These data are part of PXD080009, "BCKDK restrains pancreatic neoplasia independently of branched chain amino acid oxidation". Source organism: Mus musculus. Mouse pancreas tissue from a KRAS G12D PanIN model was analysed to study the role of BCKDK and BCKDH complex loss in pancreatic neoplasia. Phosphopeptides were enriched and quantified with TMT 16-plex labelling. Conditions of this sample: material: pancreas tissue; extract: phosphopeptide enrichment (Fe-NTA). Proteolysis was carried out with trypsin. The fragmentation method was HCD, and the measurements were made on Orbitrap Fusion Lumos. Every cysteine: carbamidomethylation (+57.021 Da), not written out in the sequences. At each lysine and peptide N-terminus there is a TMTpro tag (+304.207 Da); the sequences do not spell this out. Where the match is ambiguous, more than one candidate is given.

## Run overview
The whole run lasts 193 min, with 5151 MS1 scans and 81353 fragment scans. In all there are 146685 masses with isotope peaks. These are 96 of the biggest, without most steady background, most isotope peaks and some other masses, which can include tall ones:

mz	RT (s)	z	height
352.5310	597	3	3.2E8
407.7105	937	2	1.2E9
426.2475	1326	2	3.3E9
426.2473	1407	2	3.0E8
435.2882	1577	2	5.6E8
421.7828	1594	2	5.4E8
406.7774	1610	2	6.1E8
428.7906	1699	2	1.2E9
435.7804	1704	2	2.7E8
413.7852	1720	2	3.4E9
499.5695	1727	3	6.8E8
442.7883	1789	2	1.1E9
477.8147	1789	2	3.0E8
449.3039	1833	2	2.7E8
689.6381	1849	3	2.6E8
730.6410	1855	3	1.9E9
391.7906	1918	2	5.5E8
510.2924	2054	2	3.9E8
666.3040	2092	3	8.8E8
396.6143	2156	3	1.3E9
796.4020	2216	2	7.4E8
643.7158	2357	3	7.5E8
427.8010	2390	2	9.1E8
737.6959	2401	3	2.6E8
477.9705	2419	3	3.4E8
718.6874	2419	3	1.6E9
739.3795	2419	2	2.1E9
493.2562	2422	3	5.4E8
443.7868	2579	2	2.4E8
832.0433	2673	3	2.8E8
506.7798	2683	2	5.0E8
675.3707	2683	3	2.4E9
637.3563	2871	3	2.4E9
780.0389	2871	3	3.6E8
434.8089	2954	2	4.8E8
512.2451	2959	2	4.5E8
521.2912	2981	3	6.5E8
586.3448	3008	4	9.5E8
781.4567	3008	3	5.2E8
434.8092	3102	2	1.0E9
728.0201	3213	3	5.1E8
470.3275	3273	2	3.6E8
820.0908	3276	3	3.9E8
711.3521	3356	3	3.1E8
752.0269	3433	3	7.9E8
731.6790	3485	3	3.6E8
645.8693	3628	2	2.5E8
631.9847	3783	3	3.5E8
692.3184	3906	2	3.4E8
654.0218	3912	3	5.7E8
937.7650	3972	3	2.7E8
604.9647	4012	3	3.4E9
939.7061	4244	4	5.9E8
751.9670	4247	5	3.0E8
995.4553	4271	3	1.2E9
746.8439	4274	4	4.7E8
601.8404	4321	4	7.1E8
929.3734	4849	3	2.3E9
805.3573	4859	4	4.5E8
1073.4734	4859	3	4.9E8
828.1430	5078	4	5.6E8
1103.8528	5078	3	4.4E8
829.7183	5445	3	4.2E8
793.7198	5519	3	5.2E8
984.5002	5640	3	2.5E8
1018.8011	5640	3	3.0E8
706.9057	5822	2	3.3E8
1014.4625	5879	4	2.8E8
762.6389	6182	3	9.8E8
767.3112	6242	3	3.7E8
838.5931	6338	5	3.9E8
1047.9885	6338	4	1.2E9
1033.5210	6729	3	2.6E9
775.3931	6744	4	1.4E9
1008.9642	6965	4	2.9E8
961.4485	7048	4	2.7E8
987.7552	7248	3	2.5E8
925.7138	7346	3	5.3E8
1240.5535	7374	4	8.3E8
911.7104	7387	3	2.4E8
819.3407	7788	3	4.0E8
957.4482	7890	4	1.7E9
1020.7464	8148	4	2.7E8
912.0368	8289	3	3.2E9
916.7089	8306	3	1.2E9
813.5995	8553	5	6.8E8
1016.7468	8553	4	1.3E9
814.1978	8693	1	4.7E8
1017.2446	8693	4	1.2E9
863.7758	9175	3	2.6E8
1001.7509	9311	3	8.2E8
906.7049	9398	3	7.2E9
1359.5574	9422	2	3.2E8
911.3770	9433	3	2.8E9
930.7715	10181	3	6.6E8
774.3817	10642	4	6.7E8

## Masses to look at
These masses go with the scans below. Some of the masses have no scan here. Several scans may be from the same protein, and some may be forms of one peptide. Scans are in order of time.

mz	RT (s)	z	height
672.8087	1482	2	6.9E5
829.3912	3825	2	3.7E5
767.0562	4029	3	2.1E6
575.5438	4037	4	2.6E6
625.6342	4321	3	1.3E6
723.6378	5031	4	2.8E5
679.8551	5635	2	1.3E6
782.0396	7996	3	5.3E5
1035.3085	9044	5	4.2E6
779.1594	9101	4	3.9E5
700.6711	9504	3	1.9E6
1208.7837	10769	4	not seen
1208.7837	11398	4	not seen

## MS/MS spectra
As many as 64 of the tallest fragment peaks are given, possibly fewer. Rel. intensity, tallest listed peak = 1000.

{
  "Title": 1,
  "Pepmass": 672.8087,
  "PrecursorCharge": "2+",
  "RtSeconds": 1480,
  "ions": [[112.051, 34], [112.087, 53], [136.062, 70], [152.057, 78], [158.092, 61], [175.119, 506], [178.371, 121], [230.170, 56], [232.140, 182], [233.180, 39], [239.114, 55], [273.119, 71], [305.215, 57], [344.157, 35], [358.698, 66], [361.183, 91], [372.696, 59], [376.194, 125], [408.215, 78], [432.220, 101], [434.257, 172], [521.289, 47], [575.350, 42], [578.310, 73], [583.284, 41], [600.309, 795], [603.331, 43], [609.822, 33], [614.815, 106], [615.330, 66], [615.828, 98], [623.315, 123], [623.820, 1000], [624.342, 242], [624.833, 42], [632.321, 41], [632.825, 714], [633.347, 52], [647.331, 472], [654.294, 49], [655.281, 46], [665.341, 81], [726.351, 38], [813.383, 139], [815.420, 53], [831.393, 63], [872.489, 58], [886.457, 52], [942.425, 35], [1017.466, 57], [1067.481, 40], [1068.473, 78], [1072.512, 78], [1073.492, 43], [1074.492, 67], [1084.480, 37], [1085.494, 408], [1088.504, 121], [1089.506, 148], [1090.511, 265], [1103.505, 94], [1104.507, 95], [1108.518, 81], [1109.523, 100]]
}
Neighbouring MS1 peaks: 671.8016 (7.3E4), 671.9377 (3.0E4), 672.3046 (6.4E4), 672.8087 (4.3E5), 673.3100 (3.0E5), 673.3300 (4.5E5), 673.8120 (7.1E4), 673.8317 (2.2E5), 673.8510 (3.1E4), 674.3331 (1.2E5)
Peptide: ESGS(ph)PAAADR
Confidence: 0.99
Other possibilities: none close
What each peak is: 112.087 -> imm(R-17), 158.092 -> y(1)-17, 175.119 -> y(1), 273.119 -> y(2)-17, 305.215 -> intact tag, 344.157 -> y(3)-17, 361.183 -> y(3), 432.220 -> y(4), 434.257 -> b(1), 521.289 -> b(2), 578.310 -> b(3), 583.284 -> y(6)-17, 600.309 -> y(6), 623.820 -> p-98(2+), 647.331 -> b(4)-98, 726.351 -> y(8)-98, 813.383 -> y(9)-98, 815.420 -> b(6)-98, 886.457 -> b(7)-98

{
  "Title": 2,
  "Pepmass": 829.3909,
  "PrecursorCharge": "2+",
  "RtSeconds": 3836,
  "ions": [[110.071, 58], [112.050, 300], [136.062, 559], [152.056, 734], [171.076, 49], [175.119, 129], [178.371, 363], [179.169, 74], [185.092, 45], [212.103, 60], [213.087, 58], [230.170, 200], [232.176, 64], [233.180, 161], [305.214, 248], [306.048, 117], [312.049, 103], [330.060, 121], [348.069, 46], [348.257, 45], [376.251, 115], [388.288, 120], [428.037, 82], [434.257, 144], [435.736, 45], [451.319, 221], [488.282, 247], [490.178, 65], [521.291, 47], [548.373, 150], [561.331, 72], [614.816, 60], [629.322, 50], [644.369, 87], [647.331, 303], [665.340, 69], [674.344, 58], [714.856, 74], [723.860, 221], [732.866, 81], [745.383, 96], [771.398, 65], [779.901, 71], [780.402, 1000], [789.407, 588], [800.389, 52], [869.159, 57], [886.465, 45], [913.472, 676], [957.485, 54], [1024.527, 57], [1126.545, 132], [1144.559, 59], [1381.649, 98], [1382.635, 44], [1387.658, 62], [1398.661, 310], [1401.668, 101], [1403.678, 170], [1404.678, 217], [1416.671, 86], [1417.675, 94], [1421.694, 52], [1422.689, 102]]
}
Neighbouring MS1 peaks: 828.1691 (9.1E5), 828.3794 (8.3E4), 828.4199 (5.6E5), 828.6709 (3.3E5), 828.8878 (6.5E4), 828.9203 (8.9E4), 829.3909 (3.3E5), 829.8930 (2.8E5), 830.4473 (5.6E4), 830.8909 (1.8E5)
Compared with scan 1, this peptide measures about 313.16 Da heavier. Recurring here: scan 1's b(1) and b(2). Moved by the same mass: that scan's y(1) to 488.282 (y(4) here), y(3) to 674.344 (y(6) here), y(4) to 745.383 (y(7) here), y(6) to 913.472 (y(9) here).
Peptide: ESGS(ph)PAAADRAEL
Confidence: 0.98
Other possibilities: none close
What each peak is: 305.214 -> intact tag, 434.257 -> b(1), 488.282 -> y(4), 521.291 -> b(2), 614.816 -> b(10)-98(2+), 647.331 -> b(4)-98, 674.344 -> y(6), 714.856 -> b(12)-98(2+), 745.383 -> y(7), 780.402 -> p-98(2+), 886.465 -> b(7)-98, 913.472 -> y(9), 1126.545 -> y(12)-98

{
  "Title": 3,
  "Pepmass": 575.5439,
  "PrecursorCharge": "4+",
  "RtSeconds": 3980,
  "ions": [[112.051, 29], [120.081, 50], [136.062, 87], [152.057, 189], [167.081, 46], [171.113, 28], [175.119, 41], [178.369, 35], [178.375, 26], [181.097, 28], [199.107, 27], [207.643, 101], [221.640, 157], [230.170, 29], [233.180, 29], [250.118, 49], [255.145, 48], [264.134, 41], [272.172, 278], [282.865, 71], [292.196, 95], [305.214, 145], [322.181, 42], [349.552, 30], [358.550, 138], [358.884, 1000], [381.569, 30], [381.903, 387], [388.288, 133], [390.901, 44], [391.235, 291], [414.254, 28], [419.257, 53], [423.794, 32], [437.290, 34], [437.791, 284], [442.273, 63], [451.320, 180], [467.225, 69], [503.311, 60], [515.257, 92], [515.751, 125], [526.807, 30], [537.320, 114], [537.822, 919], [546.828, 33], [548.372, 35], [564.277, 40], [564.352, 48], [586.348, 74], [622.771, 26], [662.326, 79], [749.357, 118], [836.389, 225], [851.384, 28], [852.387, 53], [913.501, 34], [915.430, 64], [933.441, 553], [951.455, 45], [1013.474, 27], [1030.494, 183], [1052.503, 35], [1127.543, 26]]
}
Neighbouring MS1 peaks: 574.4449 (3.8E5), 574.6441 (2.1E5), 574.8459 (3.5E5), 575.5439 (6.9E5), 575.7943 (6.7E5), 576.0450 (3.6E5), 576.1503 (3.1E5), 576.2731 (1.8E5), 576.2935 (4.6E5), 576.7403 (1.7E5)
Peptide: HKMS(ph)PPPSSFNEPR
Confidence: 0.99
Other possibilities: none close
What each peak is: 120.081 -> imm(F), 175.119 -> y(1), 221.640 -> b(1)(2+), 255.145 -> y(2)-17, 272.172 -> y(2), 292.196 -> b(2)(3+), 305.214 -> intact tag, 437.791 -> b(2)(2+), 442.273 -> b(1), 467.225 -> y(8)(2+), 503.311 -> b(3)(2+), 515.257 -> y(4), 515.751 -> y(9)(2+), 537.822 -> b(4)-98(2+), 564.277 -> y(10)(2+), 564.352 -> int. KM, 586.348 -> b(5)-98(2+), 662.326 -> y(5), 749.357 -> y(6), 836.389 -> y(7), 915.430 -> y(8)-18, 933.441 -> y(8), 1013.474 -> y(9)-17, 1030.494 -> y(9), 1127.543 -> y(10)

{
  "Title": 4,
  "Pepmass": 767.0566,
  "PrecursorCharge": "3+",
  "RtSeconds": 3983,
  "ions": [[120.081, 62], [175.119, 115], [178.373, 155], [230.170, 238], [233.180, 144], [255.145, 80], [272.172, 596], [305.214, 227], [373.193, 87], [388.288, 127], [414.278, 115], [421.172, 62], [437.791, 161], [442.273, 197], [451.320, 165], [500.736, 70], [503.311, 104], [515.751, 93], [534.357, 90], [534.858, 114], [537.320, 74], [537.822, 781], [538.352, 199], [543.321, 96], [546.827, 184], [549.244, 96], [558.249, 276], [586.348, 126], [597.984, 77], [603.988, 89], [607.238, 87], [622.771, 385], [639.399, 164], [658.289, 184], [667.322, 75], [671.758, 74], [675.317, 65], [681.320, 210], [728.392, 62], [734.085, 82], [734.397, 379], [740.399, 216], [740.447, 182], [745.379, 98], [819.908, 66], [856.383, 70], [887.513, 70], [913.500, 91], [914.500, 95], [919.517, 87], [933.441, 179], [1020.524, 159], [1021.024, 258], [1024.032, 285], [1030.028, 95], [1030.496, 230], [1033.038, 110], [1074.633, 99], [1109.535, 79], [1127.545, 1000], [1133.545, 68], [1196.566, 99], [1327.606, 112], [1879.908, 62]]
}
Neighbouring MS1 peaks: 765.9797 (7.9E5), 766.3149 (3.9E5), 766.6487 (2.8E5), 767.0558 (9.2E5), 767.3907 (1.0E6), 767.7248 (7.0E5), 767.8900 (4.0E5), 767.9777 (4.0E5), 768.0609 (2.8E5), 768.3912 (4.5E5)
Same neutral mass as scan 3, at another charge and at about the same time. Recurring here: scan 3's b(2)(2+), b(3)(2+), y(1), y(2), y(8), y(9), y(9)(2+) and y(10).
Peptide: HKMS(ph)PPPSSFNEPR
Confidence: 0.99
Other possibilities: none close
What each peak is: 120.081 -> imm(F), 175.119 -> y(1), 255.145 -> y(2)-17, 272.172 -> y(2), 305.214 -> intact tag, 414.278 -> a(1), 437.791 -> b(2)(2+), 442.273 -> b(1), 503.311 -> b(3)(2+), 515.751 -> y(9)(2+), 537.822 -> b(4)-98(2+), 586.348 -> b(5)-98(2+), 734.397 -> p-98(3+), 933.441 -> y(8), 1030.496 -> y(9), 1074.633 -> b(4)-98, 1109.535 -> y(10)-18, 1127.545 -> y(10), 1196.566 -> y(11)-98, 1327.606 -> y(12)-98

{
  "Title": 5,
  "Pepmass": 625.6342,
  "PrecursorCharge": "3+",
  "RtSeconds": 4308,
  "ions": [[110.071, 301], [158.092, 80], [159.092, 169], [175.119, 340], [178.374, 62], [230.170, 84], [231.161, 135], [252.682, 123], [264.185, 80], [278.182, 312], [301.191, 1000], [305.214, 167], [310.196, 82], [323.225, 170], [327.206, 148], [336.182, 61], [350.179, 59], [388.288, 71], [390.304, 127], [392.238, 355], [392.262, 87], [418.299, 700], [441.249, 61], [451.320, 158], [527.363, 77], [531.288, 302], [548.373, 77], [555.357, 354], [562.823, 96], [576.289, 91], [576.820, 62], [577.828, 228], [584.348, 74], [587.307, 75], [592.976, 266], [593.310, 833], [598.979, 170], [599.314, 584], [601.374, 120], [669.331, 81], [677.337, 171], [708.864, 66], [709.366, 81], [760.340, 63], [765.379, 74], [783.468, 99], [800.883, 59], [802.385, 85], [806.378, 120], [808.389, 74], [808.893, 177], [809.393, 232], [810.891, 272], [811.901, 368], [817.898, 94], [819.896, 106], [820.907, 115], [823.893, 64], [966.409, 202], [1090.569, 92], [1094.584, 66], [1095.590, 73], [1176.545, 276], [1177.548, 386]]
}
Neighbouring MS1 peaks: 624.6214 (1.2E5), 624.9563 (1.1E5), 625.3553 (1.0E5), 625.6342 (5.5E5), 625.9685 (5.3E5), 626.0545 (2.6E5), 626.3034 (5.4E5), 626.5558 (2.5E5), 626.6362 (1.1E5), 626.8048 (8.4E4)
Peptide: RAS(ph)PLCETSAGWR
Confidence: 0.99
Other possibilities: none close
What each peak is: 158.092 -> y(1)-17, 159.092 -> imm(W), 175.119 -> y(1), 231.161 -> b(1)(2+), 301.191 -> b(3)-98(2+), 305.214 -> intact tag, 350.179 -> b(3)(2+), 576.289 -> y(5), 592.976 -> p-98(3+), 601.374 -> b(3)-98, 677.337 -> y(6), 708.864 -> b(11)-98(2+), 709.366 -> b(11)-98(2+) isotope, 806.378 -> y(7), 966.409 -> y(8), 1176.545 -> y(10), 1177.548 -> y(10) isotope

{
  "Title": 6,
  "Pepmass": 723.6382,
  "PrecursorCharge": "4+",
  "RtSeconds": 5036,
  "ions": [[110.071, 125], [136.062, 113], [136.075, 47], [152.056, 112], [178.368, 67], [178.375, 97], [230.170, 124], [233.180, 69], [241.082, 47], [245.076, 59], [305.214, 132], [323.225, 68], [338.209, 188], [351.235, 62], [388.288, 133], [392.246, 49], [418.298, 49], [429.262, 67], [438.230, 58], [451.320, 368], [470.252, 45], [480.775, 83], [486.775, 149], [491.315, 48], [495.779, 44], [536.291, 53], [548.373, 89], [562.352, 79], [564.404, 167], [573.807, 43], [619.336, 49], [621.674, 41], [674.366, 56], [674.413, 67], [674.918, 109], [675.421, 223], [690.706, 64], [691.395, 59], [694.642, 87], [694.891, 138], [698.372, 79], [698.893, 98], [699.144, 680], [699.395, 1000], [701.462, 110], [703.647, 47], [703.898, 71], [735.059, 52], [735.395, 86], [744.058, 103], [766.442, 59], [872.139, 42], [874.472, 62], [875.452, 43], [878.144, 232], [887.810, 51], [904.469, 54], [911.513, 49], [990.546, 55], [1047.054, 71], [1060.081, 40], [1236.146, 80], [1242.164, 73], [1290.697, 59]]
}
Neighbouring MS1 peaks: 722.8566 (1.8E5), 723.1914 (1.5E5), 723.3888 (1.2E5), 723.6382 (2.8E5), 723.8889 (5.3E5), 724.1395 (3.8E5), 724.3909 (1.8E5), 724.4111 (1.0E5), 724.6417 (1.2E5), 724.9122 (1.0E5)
Peptide: RVDLS(ph)DEEAKETEHLK
Confidence: 0.90
Other possibilities: none close
What each peak is: 110.071 -> imm(H), 305.214 -> intact tag, 338.209 -> b(3)(2+), 351.235 -> y(3)(2+), 429.262 -> b(5)-98(2+), 451.320 -> y(1), 486.775 -> b(6)-98(2+), 564.404 -> y(2), 699.144 -> p-98(4+), 699.395 -> p-98(4+) isotope, 701.462 -> y(3), 911.513 -> y(10)(2+), 1047.054 -> b(13)-98(2+), 1060.081 -> y(13)-98(2+)

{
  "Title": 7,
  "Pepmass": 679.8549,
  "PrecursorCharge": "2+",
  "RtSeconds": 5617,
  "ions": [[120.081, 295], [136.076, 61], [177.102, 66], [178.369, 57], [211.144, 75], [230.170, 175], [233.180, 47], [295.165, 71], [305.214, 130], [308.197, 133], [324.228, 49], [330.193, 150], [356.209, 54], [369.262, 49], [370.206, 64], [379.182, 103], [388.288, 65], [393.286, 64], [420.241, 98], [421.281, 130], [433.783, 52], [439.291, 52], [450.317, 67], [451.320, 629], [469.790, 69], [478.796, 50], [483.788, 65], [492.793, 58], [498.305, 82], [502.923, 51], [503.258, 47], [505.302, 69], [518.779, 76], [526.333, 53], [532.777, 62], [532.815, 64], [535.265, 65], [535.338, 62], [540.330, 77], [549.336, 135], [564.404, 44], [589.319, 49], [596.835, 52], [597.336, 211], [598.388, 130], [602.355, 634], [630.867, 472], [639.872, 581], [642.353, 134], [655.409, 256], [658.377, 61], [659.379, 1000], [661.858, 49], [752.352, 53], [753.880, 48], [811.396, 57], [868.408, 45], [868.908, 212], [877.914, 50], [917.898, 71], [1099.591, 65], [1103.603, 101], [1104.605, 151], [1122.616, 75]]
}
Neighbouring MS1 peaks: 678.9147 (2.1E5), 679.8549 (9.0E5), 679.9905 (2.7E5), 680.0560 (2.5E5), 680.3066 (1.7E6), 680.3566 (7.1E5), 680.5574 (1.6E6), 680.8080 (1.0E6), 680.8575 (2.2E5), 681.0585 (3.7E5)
Peptide: DRT(ph)PPLLY
Confidence: 0.99
Other possibilities: none close
What each peak is: 136.076 -> imm(Y), 295.165 -> y(2), 305.214 -> intact tag, 308.197 -> int. PPL, 324.228 -> int. PLL, 420.241 -> b(1), 421.281 -> int. PPLL, 483.788 -> b(6)-98(2+), 505.302 -> y(4), 532.777 -> b(6)(2+), 540.330 -> b(7)-98(2+), 589.319 -> b(7)(2+), 602.355 -> y(5), 630.867 -> p-98(2+), 659.379 -> b(3)-98

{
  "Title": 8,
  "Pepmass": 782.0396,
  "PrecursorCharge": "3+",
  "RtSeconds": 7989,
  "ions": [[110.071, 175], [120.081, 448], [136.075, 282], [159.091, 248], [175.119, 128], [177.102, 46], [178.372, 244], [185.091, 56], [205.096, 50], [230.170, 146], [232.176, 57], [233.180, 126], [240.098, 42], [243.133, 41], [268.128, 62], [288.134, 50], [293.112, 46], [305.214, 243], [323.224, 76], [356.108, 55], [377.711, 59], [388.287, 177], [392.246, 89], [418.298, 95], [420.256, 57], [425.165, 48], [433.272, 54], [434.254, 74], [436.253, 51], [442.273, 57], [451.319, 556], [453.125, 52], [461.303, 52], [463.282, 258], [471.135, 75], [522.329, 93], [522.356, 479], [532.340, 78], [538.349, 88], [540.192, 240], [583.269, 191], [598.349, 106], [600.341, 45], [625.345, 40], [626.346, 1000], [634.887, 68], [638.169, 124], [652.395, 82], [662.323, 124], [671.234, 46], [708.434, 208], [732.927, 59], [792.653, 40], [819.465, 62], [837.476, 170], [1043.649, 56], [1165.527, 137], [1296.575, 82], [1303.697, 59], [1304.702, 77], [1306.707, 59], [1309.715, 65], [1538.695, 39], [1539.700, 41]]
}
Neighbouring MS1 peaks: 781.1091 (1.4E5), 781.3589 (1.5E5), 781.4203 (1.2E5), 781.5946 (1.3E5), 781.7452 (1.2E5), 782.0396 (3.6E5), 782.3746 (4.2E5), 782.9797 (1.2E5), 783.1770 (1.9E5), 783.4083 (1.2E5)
Peptide: SAYPS(ph)EEDMIEWAK
Confidence: 0.99
Other possibilities: none close
What each peak is: 136.075 -> imm(Y), 159.091 -> imm(W), 243.133 -> int. IE, 305.214 -> intact tag, 392.246 -> b(1), 451.319 -> y(1), 463.282 -> b(2), 522.356 -> y(2), 598.349 -> a(3), 626.346 -> b(3), 638.169 -> int. PS(ph)EED, 708.434 -> y(3), 819.465 -> y(4)-18, 837.476 -> y(4), 1165.527 -> b(8)-98, 1296.575 -> b(9)-98, 1538.695 -> b(11)-98, 1539.700 -> b(11)-98 isotope

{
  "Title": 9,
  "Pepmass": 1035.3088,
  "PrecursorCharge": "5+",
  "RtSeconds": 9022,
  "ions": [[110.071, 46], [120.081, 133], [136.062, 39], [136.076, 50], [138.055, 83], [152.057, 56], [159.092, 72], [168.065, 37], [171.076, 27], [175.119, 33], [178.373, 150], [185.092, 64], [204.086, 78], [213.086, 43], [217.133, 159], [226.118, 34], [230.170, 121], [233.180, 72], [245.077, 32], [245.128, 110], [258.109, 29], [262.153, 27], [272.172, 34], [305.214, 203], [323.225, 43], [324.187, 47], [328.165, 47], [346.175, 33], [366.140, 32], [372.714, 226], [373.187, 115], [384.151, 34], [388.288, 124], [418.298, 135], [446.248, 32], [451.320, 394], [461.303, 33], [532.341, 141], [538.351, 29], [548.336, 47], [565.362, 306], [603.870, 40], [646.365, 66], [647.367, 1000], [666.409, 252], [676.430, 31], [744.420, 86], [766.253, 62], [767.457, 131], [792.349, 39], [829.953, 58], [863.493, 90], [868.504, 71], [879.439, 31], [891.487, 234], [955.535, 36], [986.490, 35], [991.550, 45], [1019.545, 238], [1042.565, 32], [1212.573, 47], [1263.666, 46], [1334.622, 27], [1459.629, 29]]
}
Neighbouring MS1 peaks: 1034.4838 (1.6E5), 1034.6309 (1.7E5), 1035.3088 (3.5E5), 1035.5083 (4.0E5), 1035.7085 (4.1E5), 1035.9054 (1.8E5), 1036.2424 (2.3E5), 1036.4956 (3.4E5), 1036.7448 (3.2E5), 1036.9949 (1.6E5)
Peptide: LNDPFQPFPGNDS(ph)PKEKDPDMFCDPFTSSTTTNK via the M+1 peak
Confidence: 0.80
Other possibilities: LNDPFQPFPGNDSPKEKDPDMFCDPFT(ph)SSTTTNK via the M+1 peak (0.10)
Too few site-determining ions to place the modification firmly.
What each peak is (best match): 120.081 -> imm(F), 185.092 -> int. DP-28, 213.086 -> int. DP, 217.133 -> int. PF-28, 226.118 -> int. QP, 245.128 -> int. PF, 305.214 -> intact tag, 328.165 -> int. PFT-18, 346.175 -> int. PFT, 373.187 -> int. PFQ, 384.151 -> int. PGND, 418.298 -> b(1), 451.320 -> y(1), 532.341 -> b(2), 548.336 -> y(2)-17, 565.362 -> y(2), 647.367 -> b(3), 666.409 -> y(3), 744.420 -> b(4), 766.253 -> int. PDMFCD, 767.457 -> y(4), 863.493 -> a(5), 868.504 -> y(5), 891.487 -> b(5), 955.535 -> y(6), 991.550 -> a(6), 1019.545 -> b(6), 1042.565 -> y(7), 1263.666 -> b(8)

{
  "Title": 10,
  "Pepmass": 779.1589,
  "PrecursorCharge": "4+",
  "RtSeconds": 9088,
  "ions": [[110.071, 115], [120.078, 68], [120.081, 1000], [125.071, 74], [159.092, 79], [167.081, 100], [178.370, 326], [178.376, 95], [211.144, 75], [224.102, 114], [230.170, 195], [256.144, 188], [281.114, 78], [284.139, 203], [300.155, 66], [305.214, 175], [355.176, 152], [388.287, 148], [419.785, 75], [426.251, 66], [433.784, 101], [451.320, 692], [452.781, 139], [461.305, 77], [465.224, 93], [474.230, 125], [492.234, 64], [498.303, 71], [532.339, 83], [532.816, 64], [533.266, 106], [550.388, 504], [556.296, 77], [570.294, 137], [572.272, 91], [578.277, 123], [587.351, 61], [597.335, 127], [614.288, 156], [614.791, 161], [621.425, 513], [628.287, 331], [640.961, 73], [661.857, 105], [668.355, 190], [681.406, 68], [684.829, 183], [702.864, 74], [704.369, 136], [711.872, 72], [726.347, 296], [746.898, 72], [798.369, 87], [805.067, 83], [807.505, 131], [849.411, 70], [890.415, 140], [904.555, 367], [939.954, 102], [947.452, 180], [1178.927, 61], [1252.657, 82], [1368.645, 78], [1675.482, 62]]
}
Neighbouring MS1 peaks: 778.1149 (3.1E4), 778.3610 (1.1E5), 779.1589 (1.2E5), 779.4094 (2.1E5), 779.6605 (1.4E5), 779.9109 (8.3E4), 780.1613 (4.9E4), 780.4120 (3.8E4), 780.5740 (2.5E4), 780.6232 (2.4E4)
Peptide: FHDSSS(ph)PLLTSGPSVAELPWAVK
Confidence: 0.55
Other possibilities: FHDSS(ph)SPLLTSGPSVAELPWAVK (0.20); FHDS(ph)SSPLLTSGPSVAELPWAVK (0.15)
Too few site-determining ions to place the modification firmly.
What each peak is (best match): 110.071 -> imm(H), 120.081 -> imm(F), 159.092 -> imm(W), 211.144 -> int. PL, 256.144 -> int. PW-28, 284.139 -> int. PW, 300.155 -> int. VAE, 305.214 -> intact tag, 355.176 -> int. PWA, 451.320 -> y(1), 452.781 -> y(5)(2+), 474.230 -> b(6)-98(2+), 550.388 -> y(2), 621.425 -> y(3), 628.287 -> b(8)(2+), 684.829 -> b(9)(2+), 704.369 -> b(3), 726.347 -> b(10)-18(2+), 798.369 -> b(12)-18(2+), 807.505 -> y(4), 890.415 -> b(14)-18(2+), 904.555 -> y(5), 939.954 -> b(15)-18(2+), 947.452 -> b(6)-98, 1368.645 -> b(9)

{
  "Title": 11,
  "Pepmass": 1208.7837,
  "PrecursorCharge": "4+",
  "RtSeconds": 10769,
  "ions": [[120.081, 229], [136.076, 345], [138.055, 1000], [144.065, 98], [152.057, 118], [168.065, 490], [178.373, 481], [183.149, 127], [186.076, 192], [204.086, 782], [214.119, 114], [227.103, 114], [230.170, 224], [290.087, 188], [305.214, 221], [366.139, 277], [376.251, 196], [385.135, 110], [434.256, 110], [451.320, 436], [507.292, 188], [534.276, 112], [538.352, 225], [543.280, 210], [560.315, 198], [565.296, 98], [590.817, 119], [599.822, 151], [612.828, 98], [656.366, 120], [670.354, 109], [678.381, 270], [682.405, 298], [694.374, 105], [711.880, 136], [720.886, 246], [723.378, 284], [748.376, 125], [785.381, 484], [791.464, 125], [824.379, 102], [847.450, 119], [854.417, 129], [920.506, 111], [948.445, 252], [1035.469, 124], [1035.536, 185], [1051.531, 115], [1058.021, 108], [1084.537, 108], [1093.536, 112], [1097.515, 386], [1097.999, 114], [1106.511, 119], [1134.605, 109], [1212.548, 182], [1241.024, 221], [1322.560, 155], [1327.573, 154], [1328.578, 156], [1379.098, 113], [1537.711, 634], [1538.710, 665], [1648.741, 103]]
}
Peptide: AMYDYSAQDEDEVS(ph)FRDGDYIVNVQPIDDGWMYGTVQR
Confidence: 0.85
Other possibilities: none close
What each peak is: 120.081 -> imm(F), 136.076 -> imm(Y), 305.214 -> intact tag, 376.251 -> b(1), 507.292 -> b(2), 560.315 -> y(5), 670.354 -> b(3), 723.378 -> y(6), 785.381 -> b(4), 824.379 -> y(14)-18(2+), 854.417 -> y(7), 948.445 -> b(5), 1035.469 -> b(6), 1097.515 -> y(9), 1106.511 -> b(7), 1212.548 -> y(10), 1241.024 -> b(19)-98(2+), 1322.560 -> b(20)-98(2+), 1327.573 -> y(11), 1328.578 -> y(11) isotope, 1379.098 -> b(21)-98(2+), 1537.711 -> y(13), 1538.710 -> y(13) isotope, 1648.741 -> y(14)-17

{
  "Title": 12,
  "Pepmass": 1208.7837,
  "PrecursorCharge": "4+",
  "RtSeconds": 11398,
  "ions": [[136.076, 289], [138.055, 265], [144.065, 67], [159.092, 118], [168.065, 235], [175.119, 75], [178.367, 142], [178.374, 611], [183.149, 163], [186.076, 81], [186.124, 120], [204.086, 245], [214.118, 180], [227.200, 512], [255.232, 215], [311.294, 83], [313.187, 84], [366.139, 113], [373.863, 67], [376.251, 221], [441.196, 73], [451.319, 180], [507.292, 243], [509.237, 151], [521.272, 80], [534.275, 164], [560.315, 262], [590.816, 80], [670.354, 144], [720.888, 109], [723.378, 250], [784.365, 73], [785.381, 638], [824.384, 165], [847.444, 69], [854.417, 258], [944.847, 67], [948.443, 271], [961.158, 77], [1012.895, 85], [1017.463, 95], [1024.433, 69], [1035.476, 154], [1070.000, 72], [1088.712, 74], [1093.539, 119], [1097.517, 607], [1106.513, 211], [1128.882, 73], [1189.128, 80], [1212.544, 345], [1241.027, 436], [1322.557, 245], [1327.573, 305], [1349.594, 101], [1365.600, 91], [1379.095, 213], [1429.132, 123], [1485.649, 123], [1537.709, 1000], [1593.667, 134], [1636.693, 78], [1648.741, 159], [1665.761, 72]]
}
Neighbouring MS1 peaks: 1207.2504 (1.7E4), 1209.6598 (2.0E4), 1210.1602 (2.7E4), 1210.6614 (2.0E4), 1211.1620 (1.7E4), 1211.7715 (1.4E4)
Same precursor as scan 11, but 10 min later. The peaks in common include that scan's b(7), y(5), y(6), y(7), y(9), y(10), y(11) and y(13).
Peptide: AMYDYSAQDEDEVS(ph)FRDGDYIVNVQPIDDGWMYGTVQR
Confidence: 0.99
Other possibilities: none close
What each peak is: 136.076 -> imm(Y), 159.092 -> imm(W), 175.119 -> y(1), 186.124 -> int. VN-28, 214.118 -> int. VN, 313.187 -> int. VNV, 376.251 -> b(1), 441.196 -> int. PIDD, 507.292 -> b(2), 560.315 -> y(5), 670.354 -> b(3), 723.378 -> y(6), 785.381 -> b(4), 824.384 -> y(14)-18(2+), 854.417 -> y(7), 948.443 -> b(5), 1017.463 -> b(6)-18, 1035.476 -> b(6), 1097.517 -> y(9), 1106.513 -> b(7), 1212.544 -> y(10), 1241.027 -> b(19)-98(2+), 1322.557 -> b(20)-98(2+), 1327.573 -> y(11), 1349.594 -> b(9), 1379.095 -> b(21)-98(2+), 1485.649 -> b(23)-98(2+), 1537.709 -> y(13), 1593.667 -> b(11), 1648.741 -> y(14)-17, 1665.761 -> y(14)

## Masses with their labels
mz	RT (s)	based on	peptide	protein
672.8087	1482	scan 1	ESGS(ph)PAAADR	Msrb3
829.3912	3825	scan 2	ESGS(ph)PAAADRAEL	Msrb3
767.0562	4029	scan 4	HKMS(ph)PPPSSFNEPR	Raver1
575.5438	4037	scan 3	HKMS(ph)PPPSSFNEPR	Raver1
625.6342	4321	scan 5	RAS(ph)PLCETSAGWR	Rbm15
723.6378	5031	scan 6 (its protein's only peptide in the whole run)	RVDLS(ph)DEEAKETEHLK	Pold3 (rests on one peptide)
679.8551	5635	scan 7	DRT(ph)PPLLY	Rbm15
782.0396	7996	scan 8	SAYPS(ph)EEDMIEWAK	Eps15
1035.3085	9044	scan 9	LNDPFQPFPGNDS(ph)PKEKDPDMFCDPFTSSTTTNK via the M+1 peak (site uncertain)	Eps15
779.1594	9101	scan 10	FHDSSS(ph)PLLTSGPSVAELPWAVK (site uncertain)	Eps15
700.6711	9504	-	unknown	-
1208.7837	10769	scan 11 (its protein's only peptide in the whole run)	AMYDYSAQDEDEVS(ph)FRDGDYIVNVQPIDDGWMYGTVQR	Nebl (rests on one peptide)
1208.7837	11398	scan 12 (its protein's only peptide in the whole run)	AMYDYSAQDEDEVS(ph)FRDGDYIVNVQPIDDGWMYGTVQR	Nebl (rests on one peptide)

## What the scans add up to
- Scans 1 and 2: 2 peptides of Methionine-R-sulfoxide reductase B3, mitochondrial (Msrb3, Q8BU85). These scans cover residues 241-253 of its 253 residues.
- Scans 5 and 7: 2 peptides of RNA-binding protein 15 (Rbm15, Q0VBL3). These scans cover residues 18-30 and 565-572 of its 962 residues.
- Scans 8, 9 and 10: 3 peptides of Epidermal growth factor receptor substrate 15 (Eps15, P42567). These scans cover residues 103-125, 804-837 and 848-861 of its 897 residues.